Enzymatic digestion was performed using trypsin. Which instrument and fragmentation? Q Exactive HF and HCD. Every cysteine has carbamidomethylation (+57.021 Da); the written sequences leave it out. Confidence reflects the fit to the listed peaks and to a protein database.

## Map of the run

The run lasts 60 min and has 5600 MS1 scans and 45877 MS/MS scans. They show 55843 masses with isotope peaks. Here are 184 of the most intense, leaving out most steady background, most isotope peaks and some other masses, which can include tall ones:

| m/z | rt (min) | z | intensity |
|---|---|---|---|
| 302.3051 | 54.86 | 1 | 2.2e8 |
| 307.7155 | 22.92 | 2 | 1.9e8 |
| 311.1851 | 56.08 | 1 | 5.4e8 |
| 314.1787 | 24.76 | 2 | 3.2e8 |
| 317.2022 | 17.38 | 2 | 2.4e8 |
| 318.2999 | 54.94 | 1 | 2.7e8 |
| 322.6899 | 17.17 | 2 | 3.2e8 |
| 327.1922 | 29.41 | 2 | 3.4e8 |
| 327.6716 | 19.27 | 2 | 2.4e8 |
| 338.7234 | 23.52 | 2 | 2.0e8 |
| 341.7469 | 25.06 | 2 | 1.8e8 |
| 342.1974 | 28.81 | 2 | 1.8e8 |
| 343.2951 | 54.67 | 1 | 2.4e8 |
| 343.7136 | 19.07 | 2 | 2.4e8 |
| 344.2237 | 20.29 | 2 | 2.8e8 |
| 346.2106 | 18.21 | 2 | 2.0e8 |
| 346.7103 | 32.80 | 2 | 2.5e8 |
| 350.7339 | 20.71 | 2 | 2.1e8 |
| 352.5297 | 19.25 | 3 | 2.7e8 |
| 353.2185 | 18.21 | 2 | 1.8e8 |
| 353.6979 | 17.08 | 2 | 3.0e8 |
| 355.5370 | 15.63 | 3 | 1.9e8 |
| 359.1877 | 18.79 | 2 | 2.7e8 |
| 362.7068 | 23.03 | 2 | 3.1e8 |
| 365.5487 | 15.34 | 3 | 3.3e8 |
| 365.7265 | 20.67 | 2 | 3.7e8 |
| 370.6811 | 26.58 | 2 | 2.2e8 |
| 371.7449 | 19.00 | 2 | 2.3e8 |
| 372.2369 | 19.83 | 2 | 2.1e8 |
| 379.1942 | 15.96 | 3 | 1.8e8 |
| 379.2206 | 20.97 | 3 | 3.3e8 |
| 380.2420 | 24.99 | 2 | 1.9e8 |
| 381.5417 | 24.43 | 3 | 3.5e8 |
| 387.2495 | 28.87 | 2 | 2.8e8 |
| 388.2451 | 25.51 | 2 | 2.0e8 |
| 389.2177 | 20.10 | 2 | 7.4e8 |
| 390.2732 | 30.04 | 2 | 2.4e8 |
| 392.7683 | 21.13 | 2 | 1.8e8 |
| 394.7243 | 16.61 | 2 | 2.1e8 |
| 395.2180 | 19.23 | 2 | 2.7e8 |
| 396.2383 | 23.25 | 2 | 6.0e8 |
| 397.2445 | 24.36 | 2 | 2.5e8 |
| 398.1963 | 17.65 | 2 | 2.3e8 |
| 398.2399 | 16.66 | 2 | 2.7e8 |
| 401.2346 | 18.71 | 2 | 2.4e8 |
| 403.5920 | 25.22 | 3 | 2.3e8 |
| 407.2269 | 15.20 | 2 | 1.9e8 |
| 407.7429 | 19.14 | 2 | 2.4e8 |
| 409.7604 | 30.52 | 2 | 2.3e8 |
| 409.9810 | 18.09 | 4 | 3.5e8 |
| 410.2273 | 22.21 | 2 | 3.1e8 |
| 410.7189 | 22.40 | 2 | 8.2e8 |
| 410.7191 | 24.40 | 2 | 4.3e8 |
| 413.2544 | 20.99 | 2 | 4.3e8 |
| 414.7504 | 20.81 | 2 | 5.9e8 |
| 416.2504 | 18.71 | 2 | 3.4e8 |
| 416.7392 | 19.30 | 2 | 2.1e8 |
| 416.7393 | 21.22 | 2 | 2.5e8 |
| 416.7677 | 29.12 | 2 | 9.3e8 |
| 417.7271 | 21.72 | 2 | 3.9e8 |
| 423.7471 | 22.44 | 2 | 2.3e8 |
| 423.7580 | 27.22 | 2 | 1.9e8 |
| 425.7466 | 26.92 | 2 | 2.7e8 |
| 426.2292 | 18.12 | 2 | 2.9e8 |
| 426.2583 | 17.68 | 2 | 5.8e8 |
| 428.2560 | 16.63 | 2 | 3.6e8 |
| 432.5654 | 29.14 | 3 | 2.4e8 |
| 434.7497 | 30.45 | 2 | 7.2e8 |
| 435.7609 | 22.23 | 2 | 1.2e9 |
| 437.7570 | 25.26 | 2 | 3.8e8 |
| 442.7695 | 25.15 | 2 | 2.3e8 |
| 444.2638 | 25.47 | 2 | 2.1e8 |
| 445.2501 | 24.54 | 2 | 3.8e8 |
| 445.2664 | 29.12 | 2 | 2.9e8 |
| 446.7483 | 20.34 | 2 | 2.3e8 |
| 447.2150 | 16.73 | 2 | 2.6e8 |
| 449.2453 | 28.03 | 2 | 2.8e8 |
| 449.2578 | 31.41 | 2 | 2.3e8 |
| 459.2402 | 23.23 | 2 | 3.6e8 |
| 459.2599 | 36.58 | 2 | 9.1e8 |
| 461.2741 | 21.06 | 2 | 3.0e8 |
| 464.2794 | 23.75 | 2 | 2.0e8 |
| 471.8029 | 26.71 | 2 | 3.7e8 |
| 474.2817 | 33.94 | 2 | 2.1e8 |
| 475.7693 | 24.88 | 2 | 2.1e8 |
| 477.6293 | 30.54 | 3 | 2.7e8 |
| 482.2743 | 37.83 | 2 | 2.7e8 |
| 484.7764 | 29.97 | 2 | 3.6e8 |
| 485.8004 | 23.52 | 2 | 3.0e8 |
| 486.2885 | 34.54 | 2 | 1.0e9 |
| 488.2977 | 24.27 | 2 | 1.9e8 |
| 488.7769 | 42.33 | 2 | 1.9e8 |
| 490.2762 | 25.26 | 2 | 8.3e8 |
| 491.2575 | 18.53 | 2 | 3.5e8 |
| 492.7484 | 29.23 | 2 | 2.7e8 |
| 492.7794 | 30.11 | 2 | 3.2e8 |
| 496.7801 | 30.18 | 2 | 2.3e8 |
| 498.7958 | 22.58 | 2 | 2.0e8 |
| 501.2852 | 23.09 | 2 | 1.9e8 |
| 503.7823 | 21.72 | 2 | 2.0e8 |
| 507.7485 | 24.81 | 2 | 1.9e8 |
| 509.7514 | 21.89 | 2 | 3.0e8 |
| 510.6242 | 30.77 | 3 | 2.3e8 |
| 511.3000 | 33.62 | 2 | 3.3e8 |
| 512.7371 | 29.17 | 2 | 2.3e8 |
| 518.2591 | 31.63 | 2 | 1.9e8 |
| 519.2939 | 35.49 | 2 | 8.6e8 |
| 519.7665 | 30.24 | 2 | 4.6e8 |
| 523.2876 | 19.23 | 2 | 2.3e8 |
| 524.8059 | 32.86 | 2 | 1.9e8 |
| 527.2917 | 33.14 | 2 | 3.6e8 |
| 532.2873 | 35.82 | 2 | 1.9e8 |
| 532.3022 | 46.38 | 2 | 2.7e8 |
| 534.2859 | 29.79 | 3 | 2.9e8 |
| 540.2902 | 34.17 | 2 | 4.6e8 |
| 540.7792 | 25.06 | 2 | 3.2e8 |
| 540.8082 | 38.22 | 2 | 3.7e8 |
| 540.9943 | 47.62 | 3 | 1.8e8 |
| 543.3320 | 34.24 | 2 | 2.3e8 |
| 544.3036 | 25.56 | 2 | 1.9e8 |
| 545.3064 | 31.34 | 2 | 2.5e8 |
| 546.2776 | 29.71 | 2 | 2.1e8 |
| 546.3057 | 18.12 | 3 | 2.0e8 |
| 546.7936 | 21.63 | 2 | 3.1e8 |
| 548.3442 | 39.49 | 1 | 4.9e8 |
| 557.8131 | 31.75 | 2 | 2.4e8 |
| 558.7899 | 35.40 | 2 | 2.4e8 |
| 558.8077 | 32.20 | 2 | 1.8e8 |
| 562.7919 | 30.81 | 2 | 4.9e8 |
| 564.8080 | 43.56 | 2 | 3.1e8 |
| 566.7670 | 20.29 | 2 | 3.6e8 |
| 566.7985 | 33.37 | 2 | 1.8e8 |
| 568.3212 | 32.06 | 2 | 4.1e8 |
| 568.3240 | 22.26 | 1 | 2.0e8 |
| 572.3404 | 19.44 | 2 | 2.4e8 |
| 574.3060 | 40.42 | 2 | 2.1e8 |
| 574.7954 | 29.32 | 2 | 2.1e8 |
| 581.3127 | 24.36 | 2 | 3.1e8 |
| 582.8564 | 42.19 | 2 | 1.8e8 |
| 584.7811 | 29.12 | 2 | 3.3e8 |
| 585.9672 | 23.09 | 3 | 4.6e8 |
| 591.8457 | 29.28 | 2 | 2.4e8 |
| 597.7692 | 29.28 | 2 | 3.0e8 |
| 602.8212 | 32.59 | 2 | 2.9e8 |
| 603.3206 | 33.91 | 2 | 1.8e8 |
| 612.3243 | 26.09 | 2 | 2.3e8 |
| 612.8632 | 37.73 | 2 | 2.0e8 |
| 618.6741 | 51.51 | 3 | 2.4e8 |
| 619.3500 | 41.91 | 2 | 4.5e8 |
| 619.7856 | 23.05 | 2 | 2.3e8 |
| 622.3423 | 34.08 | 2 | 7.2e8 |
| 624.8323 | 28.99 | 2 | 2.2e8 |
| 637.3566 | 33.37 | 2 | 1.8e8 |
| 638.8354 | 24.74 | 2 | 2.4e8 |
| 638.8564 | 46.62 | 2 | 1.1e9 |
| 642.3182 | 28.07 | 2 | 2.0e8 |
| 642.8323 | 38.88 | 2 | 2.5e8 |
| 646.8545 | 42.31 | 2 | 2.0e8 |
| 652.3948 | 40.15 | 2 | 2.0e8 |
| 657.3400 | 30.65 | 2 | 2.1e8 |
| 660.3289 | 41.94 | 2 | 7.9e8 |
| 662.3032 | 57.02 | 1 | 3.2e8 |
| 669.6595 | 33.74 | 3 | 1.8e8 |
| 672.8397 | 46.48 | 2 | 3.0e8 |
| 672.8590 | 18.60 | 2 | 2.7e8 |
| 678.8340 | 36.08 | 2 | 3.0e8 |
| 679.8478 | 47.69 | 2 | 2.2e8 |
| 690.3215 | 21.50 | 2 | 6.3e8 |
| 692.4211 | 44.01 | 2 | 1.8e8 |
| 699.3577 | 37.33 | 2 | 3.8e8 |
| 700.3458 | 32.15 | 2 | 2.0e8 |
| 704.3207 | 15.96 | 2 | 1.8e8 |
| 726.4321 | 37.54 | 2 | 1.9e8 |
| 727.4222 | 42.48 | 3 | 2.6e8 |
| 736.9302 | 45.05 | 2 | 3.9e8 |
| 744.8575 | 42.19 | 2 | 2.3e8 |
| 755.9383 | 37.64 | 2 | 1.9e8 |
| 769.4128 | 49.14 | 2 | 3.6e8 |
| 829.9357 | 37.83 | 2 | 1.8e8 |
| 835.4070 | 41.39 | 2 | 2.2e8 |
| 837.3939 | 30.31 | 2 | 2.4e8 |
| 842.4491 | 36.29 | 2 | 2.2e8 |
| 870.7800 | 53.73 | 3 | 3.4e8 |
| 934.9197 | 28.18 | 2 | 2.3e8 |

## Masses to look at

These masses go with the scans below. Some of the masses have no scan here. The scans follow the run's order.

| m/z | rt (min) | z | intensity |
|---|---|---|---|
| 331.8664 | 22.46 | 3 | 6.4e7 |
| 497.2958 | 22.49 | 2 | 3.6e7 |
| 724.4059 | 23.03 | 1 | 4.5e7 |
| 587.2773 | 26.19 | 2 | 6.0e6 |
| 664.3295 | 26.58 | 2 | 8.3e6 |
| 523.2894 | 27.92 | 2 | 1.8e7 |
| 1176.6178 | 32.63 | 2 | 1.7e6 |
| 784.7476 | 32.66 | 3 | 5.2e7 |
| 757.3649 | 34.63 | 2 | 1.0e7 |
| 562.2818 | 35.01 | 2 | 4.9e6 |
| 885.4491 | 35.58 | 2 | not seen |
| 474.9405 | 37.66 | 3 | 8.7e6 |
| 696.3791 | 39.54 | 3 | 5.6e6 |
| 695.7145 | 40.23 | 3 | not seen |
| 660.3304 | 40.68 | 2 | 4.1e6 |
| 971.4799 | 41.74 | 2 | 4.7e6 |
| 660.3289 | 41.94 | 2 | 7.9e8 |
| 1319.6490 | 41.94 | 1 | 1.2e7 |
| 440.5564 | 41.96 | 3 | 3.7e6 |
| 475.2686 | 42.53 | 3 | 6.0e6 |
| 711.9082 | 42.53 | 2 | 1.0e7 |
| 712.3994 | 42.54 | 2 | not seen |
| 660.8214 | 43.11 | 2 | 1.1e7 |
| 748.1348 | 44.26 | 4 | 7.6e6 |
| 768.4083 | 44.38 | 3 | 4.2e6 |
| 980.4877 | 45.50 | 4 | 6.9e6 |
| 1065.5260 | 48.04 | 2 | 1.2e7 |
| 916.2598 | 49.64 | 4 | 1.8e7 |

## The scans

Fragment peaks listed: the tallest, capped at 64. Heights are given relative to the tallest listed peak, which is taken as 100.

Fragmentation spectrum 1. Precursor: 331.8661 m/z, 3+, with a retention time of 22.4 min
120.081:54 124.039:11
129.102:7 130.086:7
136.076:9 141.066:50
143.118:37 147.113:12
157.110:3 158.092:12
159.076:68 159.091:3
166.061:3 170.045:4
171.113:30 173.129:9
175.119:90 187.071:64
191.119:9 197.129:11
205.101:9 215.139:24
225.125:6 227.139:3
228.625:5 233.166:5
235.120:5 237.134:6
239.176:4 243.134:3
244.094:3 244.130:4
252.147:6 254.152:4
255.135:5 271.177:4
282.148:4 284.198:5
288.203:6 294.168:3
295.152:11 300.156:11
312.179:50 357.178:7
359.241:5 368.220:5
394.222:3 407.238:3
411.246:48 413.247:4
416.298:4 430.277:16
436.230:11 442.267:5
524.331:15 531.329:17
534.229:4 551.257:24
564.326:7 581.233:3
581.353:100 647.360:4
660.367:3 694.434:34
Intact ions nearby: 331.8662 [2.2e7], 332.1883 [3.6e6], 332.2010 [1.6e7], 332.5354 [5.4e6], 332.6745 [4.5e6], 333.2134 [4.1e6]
Sequences that fit:
1) LGELGLVHR 0.99
Matched peaks:
mz,ion
143.118,a2
157.110,y1-H2O
158.092,y1-NH3
159.076,int. GE-CO
171.113,b2
175.119,y1
187.071,int. GE
215.139,int. EL-CO
225.125,int. EL-H2O
237.134,int. VH
243.134,int. EL
254.152,y4-NH3²⁺
282.148,b3-H2O
284.198,int. LGL
294.168,y2-H2O
295.152,y2-NH3
300.156,b3
312.179,y2
357.178,int. GELG
394.222,y3-NH3
407.238,int. GLVH
411.246,y3
524.331,y4
564.326,y5-NH3
581.353,y5
694.434,y6

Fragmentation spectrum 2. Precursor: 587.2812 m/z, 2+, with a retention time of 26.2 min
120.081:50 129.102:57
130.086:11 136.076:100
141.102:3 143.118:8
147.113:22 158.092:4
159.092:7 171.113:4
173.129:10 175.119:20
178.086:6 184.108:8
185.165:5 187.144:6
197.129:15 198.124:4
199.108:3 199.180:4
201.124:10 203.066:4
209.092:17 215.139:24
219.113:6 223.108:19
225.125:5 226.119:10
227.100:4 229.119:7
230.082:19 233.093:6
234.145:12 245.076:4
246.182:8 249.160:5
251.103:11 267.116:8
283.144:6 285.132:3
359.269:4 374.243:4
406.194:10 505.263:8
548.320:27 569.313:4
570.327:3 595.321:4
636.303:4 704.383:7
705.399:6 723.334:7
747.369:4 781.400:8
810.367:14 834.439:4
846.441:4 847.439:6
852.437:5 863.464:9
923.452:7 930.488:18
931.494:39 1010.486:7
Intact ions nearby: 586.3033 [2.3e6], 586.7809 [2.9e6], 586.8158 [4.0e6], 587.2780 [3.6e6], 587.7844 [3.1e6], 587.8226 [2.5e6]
Sequences that fit:
1) YSLSSMVGDSK 0.90
Matched peaks:
mz,ion
129.102,y1-H2O
130.086,y1-NH3
136.076,immonium Y
147.113,y1
223.108,a2
233.093,b2-H2O
234.145,y2
251.103,b2
406.194,y4
505.263,y5
636.303,y6
723.334,y7
810.367,y8
923.452,y9
1010.486,y10

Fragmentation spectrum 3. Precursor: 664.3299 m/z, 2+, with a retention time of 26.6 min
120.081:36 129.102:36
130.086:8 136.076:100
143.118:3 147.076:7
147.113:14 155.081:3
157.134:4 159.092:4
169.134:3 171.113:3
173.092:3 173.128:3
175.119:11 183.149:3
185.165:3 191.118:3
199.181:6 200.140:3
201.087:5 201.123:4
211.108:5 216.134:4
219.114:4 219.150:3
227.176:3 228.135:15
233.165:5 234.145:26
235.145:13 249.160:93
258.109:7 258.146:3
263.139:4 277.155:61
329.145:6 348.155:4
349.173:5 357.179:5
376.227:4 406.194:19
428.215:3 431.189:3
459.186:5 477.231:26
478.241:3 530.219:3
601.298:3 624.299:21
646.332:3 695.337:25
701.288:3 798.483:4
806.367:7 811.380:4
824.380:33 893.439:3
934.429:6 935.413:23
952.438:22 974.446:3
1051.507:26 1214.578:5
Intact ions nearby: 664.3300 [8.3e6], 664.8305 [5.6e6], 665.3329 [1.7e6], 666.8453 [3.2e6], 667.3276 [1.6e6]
Sequences that fit:
1) LYVQEAFAGDSK 0.99
Matched peaks:
mz,ion
120.081,immonium F
129.102,y1-H2O
130.086,y1-NH3
136.076,immonium Y
147.113,y1
173.092,int. EA-CO
191.118,int. AF-CO
200.140,int. VQ-CO
201.087,int. EA
216.134,y2-H2O
219.114,int. AF
228.135,int. VQ
234.145,y2
235.145,int. YV-CO
249.160,a2
258.109,int. QE
263.139,int. YV
277.155,b2
329.145,int. QEA
348.155,int. EAF
349.173,y3
357.179,int. VQE
376.227,b3
406.194,y4
428.215,int. VQEA
477.231,y5
624.299,y6
695.337,y7
806.367,y8-H2O
824.380,y8
934.429,y9-H2O
935.413,y9-NH3
952.438,y9
1051.507,y10
1214.578,y11

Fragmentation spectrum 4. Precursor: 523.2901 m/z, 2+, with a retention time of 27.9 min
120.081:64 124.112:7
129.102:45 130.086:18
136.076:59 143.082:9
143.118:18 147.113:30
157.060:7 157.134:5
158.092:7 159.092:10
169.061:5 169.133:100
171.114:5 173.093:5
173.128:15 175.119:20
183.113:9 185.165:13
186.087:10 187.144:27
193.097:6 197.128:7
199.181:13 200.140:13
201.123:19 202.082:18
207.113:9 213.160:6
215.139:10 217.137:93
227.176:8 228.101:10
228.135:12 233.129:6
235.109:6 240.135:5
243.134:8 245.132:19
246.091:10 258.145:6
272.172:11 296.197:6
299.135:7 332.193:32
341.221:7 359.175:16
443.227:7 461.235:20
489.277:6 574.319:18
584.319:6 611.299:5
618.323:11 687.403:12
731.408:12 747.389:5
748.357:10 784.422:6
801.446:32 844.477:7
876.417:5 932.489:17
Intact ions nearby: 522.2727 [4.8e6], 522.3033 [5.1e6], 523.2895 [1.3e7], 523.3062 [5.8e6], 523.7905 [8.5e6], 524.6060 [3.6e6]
Sequences that fit:
1) IMNLLEGQK 0.99
Matched peaks:
mz,ion
129.102,y1-H2O
130.086,y1-NH3
147.113,y1
217.137,a2
245.132,b2
258.145,y2-NH3
332.193,y3
341.221,int. NLL
359.175,b3
443.227,y4-H2O
461.235,y4
574.319,y5
687.403,y6
784.422,y7-NH3
801.446,y7
932.489,y8

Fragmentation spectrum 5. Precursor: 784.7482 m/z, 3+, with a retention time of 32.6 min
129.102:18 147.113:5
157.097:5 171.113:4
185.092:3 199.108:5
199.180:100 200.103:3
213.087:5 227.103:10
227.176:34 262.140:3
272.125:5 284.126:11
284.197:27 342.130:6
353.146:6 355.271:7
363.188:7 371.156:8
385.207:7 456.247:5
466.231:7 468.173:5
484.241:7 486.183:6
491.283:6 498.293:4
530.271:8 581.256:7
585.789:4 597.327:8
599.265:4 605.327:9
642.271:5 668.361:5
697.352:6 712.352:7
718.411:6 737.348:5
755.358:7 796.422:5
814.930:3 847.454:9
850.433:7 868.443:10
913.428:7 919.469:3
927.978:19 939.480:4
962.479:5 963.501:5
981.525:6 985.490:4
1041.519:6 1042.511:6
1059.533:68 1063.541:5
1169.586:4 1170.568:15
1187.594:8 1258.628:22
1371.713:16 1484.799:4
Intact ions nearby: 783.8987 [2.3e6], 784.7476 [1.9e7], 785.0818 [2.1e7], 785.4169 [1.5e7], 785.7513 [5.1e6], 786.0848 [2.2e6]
Sequences that fit:
1) IIGVDPEGSILAQPDELNKTDK 0.99
Matched peaks:
mz,ion
129.102,y1-H2O
147.113,y1
157.097,int. GV
171.113,int. IG
185.092,int. DP-CO
199.108,int. PE-CO
199.180,a2
200.103,int. AQ
213.087,int. DP
227.103,int. PE
227.176,b2
262.140,y2
272.125,int. GVD
284.126,int. PEG
284.197,b3
342.130,int. DPE
363.188,y3
371.156,int. PEGS
385.207,int. IGVD
484.241,int. PEGSI
491.283,y4
498.293,b5
530.271,y9²⁺
585.789,y10-NH3²⁺
597.327,int. PEGSIL
605.327,y5
697.352,int. PDELNK
718.411,y6
814.930,y15²⁺
847.454,y7
850.433,b9-H2O
868.443,b9
919.469,y17-NH3²⁺
927.978,y17²⁺
962.479,y8
981.525,b10
985.490,y18²⁺
1041.519,y9-H2O
1042.511,y9-NH3
1059.533,y9
1063.541,y20²⁺
1169.586,y10-H2O
1170.568,y10-NH3
1187.594,y10
1258.628,y11
1371.713,y12
1484.799,y13

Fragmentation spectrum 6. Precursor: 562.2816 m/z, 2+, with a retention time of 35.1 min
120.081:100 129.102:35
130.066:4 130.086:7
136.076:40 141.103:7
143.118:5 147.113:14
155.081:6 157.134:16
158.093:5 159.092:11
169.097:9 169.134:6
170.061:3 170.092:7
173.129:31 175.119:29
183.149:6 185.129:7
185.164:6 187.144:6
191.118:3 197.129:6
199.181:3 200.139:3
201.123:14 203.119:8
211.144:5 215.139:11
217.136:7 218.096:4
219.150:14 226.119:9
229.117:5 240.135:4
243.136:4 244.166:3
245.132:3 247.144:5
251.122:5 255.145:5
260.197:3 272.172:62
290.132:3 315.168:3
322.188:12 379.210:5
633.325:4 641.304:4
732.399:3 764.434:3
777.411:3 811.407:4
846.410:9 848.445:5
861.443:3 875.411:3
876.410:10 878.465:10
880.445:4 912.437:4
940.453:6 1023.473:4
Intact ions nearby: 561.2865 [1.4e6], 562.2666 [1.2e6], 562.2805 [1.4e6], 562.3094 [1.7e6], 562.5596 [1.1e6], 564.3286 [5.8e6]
Sequences that fit:
1) NMNTLLDFR 0.98
Matched peaks:
mz,ion
120.081,immonium F
158.093,y1-NH3
175.119,y1
218.096,a2
322.188,y2
764.434,y6
861.443,y7-NH3
878.465,y7
Likely also present: AIEAVFDGFR/2 at m/z 562.79, with b2 185.129, y3 379.210, y5 641.304, y7 811.407, y8 940.453

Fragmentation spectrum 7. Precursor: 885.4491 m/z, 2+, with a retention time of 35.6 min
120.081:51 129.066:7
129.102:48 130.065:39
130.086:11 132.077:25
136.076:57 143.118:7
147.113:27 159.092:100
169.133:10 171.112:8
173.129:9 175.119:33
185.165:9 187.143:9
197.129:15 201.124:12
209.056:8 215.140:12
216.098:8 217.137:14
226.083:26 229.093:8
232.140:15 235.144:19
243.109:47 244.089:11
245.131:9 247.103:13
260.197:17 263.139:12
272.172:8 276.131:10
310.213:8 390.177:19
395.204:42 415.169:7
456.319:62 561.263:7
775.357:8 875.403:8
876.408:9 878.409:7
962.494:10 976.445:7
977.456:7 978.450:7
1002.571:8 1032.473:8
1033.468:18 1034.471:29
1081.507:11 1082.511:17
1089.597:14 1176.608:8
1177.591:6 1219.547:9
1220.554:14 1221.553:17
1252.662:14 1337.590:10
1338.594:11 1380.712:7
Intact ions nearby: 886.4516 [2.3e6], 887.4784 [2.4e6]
Sequences that fit:
1) NQFQYSSSMQIPVLK 0.99
Matched peaks:
mz,ion
120.081,immonium F
129.102,y1-H2O
130.086,y1-NH3
136.076,immonium Y
147.113,y1
226.083,b2-NH3
243.109,b2
260.197,y2
310.213,int. IPV
390.177,b3
456.319,y4
1002.571,y9
1089.597,y10
1252.662,y11
1380.712,y12

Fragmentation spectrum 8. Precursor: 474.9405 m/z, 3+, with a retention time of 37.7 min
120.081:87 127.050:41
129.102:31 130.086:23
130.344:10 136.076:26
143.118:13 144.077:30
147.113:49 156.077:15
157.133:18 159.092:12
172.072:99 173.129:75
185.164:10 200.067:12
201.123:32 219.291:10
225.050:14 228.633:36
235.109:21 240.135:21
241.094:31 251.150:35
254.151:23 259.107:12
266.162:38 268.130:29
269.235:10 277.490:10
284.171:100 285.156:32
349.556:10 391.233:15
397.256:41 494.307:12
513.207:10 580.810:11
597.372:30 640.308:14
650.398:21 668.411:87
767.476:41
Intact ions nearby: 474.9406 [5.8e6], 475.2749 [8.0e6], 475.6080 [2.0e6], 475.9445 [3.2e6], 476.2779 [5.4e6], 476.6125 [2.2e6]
Sequences that fit:
1) NGSIGNLVATVLHK 0.99
Matched peaks:
mz,ion
129.102,y1-H2O
130.086,y1-NH3
144.077,a2
147.113,y1
172.072,b2
173.129,int. SI-CO
201.123,int. SI
241.094,b3-H2O
251.150,int. LH
259.107,b3
266.162,y2-H2O
284.171,y2
285.156,int. IGN
397.256,y3
597.372,y5
650.398,y6-H2O
668.411,y6
767.476,y7

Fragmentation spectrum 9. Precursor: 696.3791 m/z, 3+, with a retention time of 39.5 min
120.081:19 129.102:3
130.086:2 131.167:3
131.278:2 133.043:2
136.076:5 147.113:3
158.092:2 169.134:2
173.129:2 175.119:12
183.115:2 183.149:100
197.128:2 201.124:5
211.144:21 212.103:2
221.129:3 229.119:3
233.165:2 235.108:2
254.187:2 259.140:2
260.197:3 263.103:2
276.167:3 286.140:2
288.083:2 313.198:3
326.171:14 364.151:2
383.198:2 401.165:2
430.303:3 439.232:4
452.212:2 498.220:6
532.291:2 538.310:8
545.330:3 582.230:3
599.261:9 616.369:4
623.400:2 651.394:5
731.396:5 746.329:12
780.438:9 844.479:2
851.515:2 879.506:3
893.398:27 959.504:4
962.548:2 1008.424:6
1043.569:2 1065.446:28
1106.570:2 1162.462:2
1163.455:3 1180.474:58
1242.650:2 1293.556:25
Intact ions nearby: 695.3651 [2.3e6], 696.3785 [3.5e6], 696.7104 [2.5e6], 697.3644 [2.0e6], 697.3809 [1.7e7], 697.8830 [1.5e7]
Sequences that fit:
1) RGVPQIEVTFDIDAN(deam)GILK via the M+1 peak 0.90
Matched peaks:
mz,ion
120.081,immonium F
129.102,y1-H2O
130.086,y1-NH3
147.113,y1
260.197,y2
313.198,b3
430.303,y4
538.310,b5
545.330,y5
616.369,y6
623.400,a6
651.394,b6
731.396,y7
780.438,b7
844.479,y8
851.515,a8
879.506,b8
959.504,y9
962.548,b9-H2O
1043.569,precursor²⁺
1106.570,y10
1242.650,b11

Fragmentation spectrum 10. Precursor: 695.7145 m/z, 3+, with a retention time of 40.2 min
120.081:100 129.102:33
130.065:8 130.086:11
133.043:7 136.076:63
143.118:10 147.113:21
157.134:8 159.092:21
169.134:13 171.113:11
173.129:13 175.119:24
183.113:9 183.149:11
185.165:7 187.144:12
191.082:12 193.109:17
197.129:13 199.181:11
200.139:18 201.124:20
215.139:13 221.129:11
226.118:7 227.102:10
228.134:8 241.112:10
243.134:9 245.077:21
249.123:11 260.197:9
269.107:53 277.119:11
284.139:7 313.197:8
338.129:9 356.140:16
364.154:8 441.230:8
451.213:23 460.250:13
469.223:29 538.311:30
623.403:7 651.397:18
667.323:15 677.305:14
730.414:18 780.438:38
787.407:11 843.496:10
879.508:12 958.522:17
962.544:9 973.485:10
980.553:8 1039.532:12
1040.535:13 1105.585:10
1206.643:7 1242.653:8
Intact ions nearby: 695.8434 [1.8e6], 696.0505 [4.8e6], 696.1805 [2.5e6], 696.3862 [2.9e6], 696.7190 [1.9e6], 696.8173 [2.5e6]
Sequences that fit:
1) RGVPQIEVTFDIDANGILK 0.99
Matched peaks:
mz,ion
120.081,immonium F
129.102,y1-H2O
130.086,y1-NH3
147.113,y1
187.144,y3²⁺
260.197,y2
313.197,b3
364.154,int. TFD
538.311,b5
623.403,a6
651.397,b6
730.414,y7
780.438,b7
843.496,y8
879.508,b8
958.522,y9
962.544,b9-H2O
980.553,b9
1105.585,y10
1206.643,y11
1242.653,b11

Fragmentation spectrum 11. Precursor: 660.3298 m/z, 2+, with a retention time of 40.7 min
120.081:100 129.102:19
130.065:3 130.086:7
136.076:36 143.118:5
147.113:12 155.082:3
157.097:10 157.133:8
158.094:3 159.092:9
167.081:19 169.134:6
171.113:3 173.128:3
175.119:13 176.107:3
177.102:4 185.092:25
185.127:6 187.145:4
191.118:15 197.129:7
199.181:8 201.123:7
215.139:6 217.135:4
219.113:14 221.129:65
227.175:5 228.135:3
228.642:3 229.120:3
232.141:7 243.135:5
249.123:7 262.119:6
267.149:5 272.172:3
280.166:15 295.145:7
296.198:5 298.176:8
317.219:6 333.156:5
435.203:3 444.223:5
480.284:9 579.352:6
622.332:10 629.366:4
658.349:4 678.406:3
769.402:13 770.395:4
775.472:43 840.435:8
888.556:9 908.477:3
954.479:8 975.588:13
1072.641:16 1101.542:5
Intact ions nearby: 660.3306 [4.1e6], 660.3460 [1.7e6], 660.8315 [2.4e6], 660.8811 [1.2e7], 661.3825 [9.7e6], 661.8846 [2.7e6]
Sequences that fit:
1) FAFNAFSFVNR 0.99
Matched peaks:
mz,ion
120.081,immonium F
158.094,y1-NH3
175.119,y1
191.118,a2
219.113,b2
333.156,int. AFN
622.332,y5
769.402,y6
840.435,y7
954.479,y8
1101.542,y9

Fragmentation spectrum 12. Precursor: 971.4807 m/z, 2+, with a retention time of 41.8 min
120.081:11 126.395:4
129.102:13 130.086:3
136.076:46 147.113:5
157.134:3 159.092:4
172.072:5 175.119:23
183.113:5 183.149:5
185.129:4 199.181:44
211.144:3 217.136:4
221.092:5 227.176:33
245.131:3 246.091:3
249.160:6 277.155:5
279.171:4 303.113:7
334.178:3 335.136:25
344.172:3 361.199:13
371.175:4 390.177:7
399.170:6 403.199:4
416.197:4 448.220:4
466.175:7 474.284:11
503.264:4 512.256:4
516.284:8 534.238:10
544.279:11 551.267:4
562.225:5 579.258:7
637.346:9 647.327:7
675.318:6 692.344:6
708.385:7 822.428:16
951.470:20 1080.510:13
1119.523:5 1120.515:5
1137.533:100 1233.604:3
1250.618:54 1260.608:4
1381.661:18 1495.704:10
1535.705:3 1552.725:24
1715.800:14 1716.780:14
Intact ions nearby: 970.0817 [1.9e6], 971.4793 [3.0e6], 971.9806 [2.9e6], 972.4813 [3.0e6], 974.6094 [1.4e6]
Sequences that fit:
1) ILYGNMLGEENAYLWR 0.99
Matched peaks:
mz,ion
136.076,immonium Y
159.092,immonium W
172.072,int. GN
175.119,y1
199.181,a2
217.136,int. ML-CO
221.092,int. YG
227.176,b2
245.131,int. ML
246.091,int. NM
249.160,int. LY-CO
277.155,int. LY
303.113,int. GNM
334.178,int. LYG
335.136,int. YGN
344.172,y2-NH3
361.199,y2
416.197,int. GNML
448.220,int. LYGN
466.175,int. YGNM
474.284,y3
544.279,b5-NH3
637.346,y4
675.318,b6-NH3
692.344,b6
708.385,y5
822.428,y6
951.470,y7
1080.510,y8
1119.523,y9-H2O
1137.533,y9
1250.618,y10
1381.661,y11
1495.704,y12
1535.705,y13-NH3
1552.725,y13
1715.800,y14

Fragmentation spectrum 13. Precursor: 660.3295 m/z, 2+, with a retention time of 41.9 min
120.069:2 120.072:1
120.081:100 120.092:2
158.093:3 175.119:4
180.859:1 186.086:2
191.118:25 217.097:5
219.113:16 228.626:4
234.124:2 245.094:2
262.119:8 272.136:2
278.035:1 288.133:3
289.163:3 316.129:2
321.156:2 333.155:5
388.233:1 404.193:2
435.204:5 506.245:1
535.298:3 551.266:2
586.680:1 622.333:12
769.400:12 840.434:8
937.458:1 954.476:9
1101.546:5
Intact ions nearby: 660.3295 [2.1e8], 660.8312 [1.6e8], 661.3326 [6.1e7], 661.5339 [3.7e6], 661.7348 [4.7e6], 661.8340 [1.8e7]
Same precursor as scan 11. Recurring here: that scan's b2, y1, y5, y6, y7, y8 and y9.
Sequences that fit:
1) FAFNAFSFVNR 0.99
Matched peaks:
mz,ion
120.081,immonium F
158.093,y1-NH3
175.119,y1
186.086,int. NA
191.118,a2
219.113,b2
234.124,int. FN-CO
262.119,int. FN
272.136,y2-NH3
289.163,y2
333.155,int. AFN
388.233,y3
404.193,int. AFNA
535.298,y4
551.266,b5
622.333,y5
769.400,y6
840.434,y7
937.458,y8-NH3
954.476,y8
1101.546,y9

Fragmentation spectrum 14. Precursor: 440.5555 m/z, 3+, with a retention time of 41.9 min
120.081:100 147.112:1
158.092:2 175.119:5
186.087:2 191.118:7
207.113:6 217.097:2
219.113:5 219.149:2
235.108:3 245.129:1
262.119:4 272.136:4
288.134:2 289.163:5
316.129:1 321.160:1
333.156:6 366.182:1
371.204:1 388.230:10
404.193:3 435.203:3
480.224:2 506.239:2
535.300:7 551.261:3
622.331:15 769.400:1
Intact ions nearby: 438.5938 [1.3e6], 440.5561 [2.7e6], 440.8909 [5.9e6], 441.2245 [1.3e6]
Same neutral mass as scan 13, at another charge and at about the same time. Shared peaks include scan 13's b2, b5, y1, y2, y3, y4, y5 and y6.
Sequences that fit:
1) FAFNAFSFVNR 0.99
Matched peaks:
mz,ion
120.081,immonium F
158.092,y1-NH3
175.119,y1
186.087,int. NA
191.118,a2
207.113,int. FS-CO
217.097,int. FS-H2O
219.113,b2
235.108,int. FS
262.119,int. FN
272.136,y2-NH3
289.163,y2
333.156,int. AFN
366.182,b3
371.204,y3-NH3
388.230,y3
404.193,int. AFNA
480.224,b4
535.300,y4
551.261,b5
622.331,y5
769.400,y6

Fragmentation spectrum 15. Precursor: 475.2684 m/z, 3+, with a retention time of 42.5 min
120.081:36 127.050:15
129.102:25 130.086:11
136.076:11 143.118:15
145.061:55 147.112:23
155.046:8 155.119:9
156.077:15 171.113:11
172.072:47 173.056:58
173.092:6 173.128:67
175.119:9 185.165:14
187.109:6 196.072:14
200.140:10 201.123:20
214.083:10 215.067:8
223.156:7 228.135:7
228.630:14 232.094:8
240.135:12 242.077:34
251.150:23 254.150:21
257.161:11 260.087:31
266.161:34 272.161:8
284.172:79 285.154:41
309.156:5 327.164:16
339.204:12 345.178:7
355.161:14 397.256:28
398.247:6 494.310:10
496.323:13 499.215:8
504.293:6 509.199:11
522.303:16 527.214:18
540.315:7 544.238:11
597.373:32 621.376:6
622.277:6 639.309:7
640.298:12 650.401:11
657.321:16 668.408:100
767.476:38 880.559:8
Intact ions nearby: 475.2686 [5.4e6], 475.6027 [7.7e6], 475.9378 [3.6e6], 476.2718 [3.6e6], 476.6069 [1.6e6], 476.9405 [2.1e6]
Compared with scan 8, the neutral mass is about 0.98 Da heavier. Recurring here: that scan's y1, y2, y3, y5, y6 and y7. Shifted by that mass: scan 8's b2 to 173.056, b3 to 260.087.
Sequences that fit:
1) N(deam)GSIGNLVATVLHK 0.98
Matched peaks:
mz,ion
129.102,y1-H2O
130.086,y1-NH3
143.118,int. IG-CO
145.061,a2
147.112,y1
155.046,b2-H2O
171.113,int. IG
172.072,int. GN
173.056,b2
173.092,int. AT
173.128,int. SI-CO
200.140,int. NL-CO
201.123,int. SI
223.156,int. LH-CO
228.135,int. NL
232.094,a3
242.077,b3-H2O
251.150,int. LH
254.150,int. VAT-H2O
260.087,b3
266.161,y2-H2O
272.161,int. VAT
284.172,y2
285.154,int. IGN
355.161,b4-H2O
397.256,y3
496.323,y4
527.214,b6-NH3
544.238,b6
597.373,y5
639.309,b7-H2O
640.298,b7-NH3
650.401,y6-H2O
657.321,b7
668.408,y6
767.476,y7
880.559,y8

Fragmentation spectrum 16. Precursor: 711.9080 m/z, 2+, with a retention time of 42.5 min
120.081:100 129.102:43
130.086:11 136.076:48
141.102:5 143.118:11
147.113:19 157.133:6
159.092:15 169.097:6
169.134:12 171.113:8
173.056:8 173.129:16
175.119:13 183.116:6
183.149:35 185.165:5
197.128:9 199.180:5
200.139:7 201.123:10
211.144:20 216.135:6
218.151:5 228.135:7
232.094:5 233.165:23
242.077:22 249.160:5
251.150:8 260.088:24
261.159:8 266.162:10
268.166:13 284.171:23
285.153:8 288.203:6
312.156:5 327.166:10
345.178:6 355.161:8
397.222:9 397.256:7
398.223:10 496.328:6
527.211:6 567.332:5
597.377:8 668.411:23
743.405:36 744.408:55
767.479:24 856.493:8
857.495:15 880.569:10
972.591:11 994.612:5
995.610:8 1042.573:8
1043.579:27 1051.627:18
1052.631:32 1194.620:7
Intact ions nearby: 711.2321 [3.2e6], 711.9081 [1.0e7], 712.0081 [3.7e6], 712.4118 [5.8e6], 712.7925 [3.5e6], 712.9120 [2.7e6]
The same neutral mass as scan 8, at another charge, but 5 min later. Recurring here: scan 8's y1, y2, y3, y5, y6 and y7.
Sequences that fit:
1) NGSIGNLVATVLHK 0.99
Matched peaks:
mz,ion
129.102,y1-H2O
130.086,y1-NH3
147.113,y1
242.077,b3-NH3
266.162,y2-H2O
284.171,y2
355.161,b4-NH3
397.256,y3
496.328,y4
597.377,y5
668.411,y6
767.479,y7
880.569,y8
994.612,y9
1051.627,y10

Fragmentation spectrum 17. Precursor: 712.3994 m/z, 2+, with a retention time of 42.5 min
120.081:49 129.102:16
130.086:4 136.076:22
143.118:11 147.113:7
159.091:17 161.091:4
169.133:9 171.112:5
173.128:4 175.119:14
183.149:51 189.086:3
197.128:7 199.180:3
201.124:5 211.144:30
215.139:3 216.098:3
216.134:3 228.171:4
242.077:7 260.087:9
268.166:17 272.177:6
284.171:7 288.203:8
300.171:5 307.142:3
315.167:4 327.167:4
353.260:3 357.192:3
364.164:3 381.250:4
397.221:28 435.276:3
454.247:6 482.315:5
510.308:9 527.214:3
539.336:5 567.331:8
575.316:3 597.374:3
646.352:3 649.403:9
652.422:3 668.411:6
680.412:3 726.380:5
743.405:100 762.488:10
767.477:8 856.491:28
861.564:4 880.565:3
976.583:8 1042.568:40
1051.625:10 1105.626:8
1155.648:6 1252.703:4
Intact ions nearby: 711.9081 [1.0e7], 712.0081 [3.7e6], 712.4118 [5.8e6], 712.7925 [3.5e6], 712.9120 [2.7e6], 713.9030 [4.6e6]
Same neutral mass as scan 15, at another charge and at about the same time. Recurring here: that scan's b3, y1, y2, y5, y6, y7 and y8.
Sequences that fit:
1) N(deam)GSIGNLVATVLHK 0.85
Matched peaks:
mz,ion
129.102,y1-H2O
130.086,y1-NH3
147.113,y1
242.077,b3-H2O
260.087,b3
284.171,y2
527.214,b6-NH3
597.374,y5
668.411,y6
767.477,y7
880.565,y8
976.583,y9-H2O
1051.625,y10

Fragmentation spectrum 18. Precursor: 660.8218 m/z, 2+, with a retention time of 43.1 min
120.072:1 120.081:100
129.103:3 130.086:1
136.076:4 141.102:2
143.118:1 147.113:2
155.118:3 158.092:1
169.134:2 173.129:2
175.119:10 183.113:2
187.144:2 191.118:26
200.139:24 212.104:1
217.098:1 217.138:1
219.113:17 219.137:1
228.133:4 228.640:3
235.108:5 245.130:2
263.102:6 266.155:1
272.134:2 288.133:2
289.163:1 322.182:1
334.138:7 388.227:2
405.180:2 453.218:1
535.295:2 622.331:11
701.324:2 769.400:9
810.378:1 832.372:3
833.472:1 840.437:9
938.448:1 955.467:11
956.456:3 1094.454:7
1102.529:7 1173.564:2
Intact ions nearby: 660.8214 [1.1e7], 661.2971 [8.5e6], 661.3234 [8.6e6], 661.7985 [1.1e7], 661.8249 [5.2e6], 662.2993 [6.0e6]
Relative to scan 11, the neutral mass is about 0.98 Da heavier. Shared peaks include that scan's b2, y1, y5, y6 and y7. Moved by the same mass: scan 11's y8 to 955.467, y9 to 1102.529.
Sequences that fit:
1) FAFN(deam)AFSFVNR 0.99
Matched peaks:
mz,ion
120.081,immonium F
158.092,y1-NH3
175.119,y1
191.118,a2
217.098,int. FS-H2O
219.113,b2
235.108,int. FS
263.102,int. FN(deam)
272.134,y2-NH3
289.163,y2
334.138,int. AFN(deam)
388.227,y3
535.295,y4
622.331,y5
769.400,y6
840.437,y7
938.448,y8-NH3
955.467,y8
1102.529,y9
1173.564,y10

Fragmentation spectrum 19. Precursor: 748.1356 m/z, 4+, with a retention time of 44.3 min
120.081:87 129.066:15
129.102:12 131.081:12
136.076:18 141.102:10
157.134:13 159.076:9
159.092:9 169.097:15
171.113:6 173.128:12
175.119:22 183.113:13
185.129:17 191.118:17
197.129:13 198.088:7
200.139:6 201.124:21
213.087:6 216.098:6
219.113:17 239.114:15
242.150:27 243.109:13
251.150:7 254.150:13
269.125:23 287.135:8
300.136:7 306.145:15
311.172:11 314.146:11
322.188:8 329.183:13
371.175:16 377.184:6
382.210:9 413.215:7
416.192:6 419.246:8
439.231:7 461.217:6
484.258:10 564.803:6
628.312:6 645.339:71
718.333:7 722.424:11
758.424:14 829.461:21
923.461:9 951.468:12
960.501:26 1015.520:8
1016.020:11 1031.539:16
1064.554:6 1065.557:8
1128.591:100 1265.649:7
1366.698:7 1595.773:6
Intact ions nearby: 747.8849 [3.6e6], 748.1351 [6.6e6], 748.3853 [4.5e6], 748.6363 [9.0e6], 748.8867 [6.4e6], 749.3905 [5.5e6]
Sequences that fit:
1) GALSAFANQVAIHINDTHPAMAIPELMR via the M+1 peak 0.98
Matched peaks:
mz,ion
120.081,immonium F
129.066,b2
131.081,int. SA-CO
141.102,int. PA-CO
157.134,int. AL-CO
159.076,int. SA
169.097,int. PA
171.113,int. VA
173.128,int. LS-CO
175.119,y1
183.113,int. LS-H2O
185.129,int. AL
191.118,int. AF-CO
201.124,int. LS
219.113,int. AF
239.114,int. TH
242.150,b3
243.109,int. NQ
251.150,int. IH
300.136,int. PAM
306.145,int. SAF
311.172,b4-H2O
314.146,int. ANQ
322.188,int. AIH
329.183,b4
371.175,int. PAMA
377.184,int. SAFA
382.210,b5-H2O
413.215,int. ANQV
419.246,y3
461.217,int. FANQ
484.258,int. PAMAI
564.803,y10²⁺
628.312,y5-NH3
645.339,y5
758.424,y6
829.461,y7
923.461,y16²⁺
960.501,y8
1015.520,y18²⁺
1016.020,y18²⁺+i
1031.539,y9
1128.591,y10
1265.649,y11
1366.698,y12
1595.773,y14

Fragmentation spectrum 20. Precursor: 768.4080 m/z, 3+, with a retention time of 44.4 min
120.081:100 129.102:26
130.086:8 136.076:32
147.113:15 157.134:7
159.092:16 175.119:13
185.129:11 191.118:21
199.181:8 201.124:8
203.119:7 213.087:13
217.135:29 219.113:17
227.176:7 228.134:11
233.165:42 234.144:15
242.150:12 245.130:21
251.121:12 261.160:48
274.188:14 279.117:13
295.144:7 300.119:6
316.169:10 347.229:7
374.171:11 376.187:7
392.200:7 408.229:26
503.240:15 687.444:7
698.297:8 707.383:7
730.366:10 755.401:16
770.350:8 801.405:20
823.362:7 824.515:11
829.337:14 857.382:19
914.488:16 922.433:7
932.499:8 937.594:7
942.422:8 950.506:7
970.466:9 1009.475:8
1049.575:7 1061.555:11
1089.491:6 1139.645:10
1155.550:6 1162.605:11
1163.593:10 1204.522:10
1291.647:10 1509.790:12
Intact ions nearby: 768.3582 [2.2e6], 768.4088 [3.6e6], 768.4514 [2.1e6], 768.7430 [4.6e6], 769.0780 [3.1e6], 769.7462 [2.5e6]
Sequences that fit:
1) LFFMIAAPDSASDLHVQLLSK 0.99
Matched peaks:
mz,ion
120.081,immonium F
129.102,y1-H2O
130.086,y1-NH3
147.113,y1
233.165,a2
234.144,y2
261.160,b2
300.119,int. PDS
316.169,int. MIA
347.229,y3
392.200,int. FMI
408.229,b3
687.444,y6
755.401,y14²⁺
937.594,y8
1139.645,y10
1509.790,y14
Likely also present: AFLDFIMSDEYGK/2 at m/z 768.36, with b2 219.113, y6 698.297, y7 829.337, y8 942.422, y9 1089.491, y10 1204.522

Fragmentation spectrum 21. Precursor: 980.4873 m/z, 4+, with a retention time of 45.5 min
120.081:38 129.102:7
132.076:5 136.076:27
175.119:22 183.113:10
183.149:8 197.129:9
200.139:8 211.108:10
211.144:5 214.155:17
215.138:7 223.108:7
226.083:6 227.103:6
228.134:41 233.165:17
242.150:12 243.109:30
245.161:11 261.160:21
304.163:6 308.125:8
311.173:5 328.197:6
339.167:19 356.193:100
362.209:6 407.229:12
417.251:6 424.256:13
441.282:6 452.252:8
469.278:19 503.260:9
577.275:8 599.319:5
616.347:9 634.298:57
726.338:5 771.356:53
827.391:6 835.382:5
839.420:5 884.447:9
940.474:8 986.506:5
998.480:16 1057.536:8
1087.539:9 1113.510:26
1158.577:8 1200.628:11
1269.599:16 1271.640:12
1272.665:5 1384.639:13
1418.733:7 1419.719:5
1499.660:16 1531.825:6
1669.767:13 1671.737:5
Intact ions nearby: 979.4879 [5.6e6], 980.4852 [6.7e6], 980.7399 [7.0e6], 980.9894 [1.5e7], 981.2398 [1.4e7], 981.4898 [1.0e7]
Sequences that fit:
1) LNQIFITPIDREDIFALSYGLDDGVDNIHGCLER 0.99
Matched peaks:
mz,ion
120.081,immonium F
136.076,immonium Y
175.119,y1
183.149,int. PI-CO
197.129,int. IT-H2O
200.139,a2
211.108,b2-NH3
211.144,int. PI
214.155,int. QI-CO
215.138,int. IT
228.134,b2
233.165,int. IF-CO
242.150,int. QI
243.109,int. NQ
261.160,int. IF
304.163,y2
308.125,int. SYG
328.197,a3
339.167,b3-NH3
356.193,b3
362.209,int. FIT
417.251,y3
441.282,a4
452.252,b4-NH3
469.278,b4
503.260,int. NQIF
577.275,y4
599.319,b5-NH3
616.347,b5
634.298,y5
726.338,int. PIDRED
771.356,y6
835.382,y15²⁺
884.447,y7
998.480,y8
1113.510,y9
1269.599,y11
1384.639,y12
1499.660,y13
1669.767,y15

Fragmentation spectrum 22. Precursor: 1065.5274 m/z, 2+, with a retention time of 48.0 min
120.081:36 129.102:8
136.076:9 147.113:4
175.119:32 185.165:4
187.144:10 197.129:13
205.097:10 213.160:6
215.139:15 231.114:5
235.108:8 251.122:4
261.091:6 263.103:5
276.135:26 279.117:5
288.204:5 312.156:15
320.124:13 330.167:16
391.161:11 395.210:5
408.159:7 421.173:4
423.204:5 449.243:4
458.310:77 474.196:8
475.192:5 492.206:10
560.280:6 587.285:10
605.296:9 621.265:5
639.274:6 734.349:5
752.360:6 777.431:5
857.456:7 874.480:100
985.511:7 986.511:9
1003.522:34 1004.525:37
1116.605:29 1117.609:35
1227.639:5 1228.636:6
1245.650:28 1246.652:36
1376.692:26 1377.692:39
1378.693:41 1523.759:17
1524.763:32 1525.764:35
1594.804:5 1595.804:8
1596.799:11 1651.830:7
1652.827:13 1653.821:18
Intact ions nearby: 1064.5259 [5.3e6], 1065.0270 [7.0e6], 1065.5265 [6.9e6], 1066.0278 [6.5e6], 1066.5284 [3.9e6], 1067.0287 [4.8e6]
Sequences that fit: unknown

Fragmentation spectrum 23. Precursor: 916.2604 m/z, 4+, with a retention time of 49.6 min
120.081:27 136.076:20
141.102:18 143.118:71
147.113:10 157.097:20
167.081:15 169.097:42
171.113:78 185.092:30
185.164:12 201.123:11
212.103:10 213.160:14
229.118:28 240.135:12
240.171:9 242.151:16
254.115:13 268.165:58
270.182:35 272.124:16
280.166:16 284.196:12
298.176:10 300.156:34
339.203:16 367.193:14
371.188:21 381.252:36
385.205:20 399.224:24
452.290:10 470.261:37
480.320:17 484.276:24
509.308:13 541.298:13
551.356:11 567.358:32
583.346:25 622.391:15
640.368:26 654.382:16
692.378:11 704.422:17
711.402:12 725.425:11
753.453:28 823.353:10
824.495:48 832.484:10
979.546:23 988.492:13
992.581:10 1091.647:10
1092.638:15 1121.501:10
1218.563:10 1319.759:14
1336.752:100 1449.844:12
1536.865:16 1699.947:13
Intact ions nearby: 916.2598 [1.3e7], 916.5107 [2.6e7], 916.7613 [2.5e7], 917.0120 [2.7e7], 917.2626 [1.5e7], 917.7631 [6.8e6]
Sequences that fit: no confident match

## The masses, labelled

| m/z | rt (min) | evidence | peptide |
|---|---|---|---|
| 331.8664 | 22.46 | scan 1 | LGELGLVHR |
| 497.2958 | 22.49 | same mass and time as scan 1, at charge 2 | LGELGLVHR |
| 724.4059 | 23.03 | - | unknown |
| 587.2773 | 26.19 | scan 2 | YSLSSMVGDSK |
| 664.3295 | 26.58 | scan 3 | LYVQEAFAGDSK |
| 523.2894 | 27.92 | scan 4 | IMNLLEGQK |
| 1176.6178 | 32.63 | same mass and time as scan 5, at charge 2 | IIGVDPEGSILAQPDELNKTDK |
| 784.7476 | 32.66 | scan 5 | IIGVDPEGSILAQPDELNKTDK |
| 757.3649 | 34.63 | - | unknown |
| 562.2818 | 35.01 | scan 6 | NMNTLLDFR |
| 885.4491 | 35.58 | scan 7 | NQFQYSSSMQIPVLK |
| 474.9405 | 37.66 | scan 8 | NGSIGNLVATVLHK |
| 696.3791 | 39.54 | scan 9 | RGVPQIEVTFDIDAN(deam)GILK via the M+1 peak |
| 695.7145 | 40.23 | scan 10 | RGVPQIEVTFDIDANGILK |
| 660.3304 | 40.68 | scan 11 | FAFNAFSFVNR |
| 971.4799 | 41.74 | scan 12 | ILYGNMLGEENAYLWR |
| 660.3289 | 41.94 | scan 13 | FAFNAFSFVNR |
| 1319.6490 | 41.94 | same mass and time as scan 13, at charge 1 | FAFNAFSFVNR |
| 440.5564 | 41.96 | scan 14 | FAFNAFSFVNR |
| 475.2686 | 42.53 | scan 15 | N(deam)GSIGNLVATVLHK |
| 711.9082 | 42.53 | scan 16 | NGSIGNLVATVLHK |
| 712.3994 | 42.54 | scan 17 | N(deam)GSIGNLVATVLHK |
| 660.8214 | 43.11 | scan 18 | FAFN(deam)AFSFVNR |
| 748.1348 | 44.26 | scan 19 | GALSAFANQVAIHINDTHPAMAIPELMR via the M+1 peak |
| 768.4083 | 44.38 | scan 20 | LFFMIAAPDSASDLHVQLLSK |
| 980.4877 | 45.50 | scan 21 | LNQIFITPIDREDIFALSYGLDDGVDNIHGCLER |
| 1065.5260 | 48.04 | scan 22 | unknown |
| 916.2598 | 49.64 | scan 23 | unknown |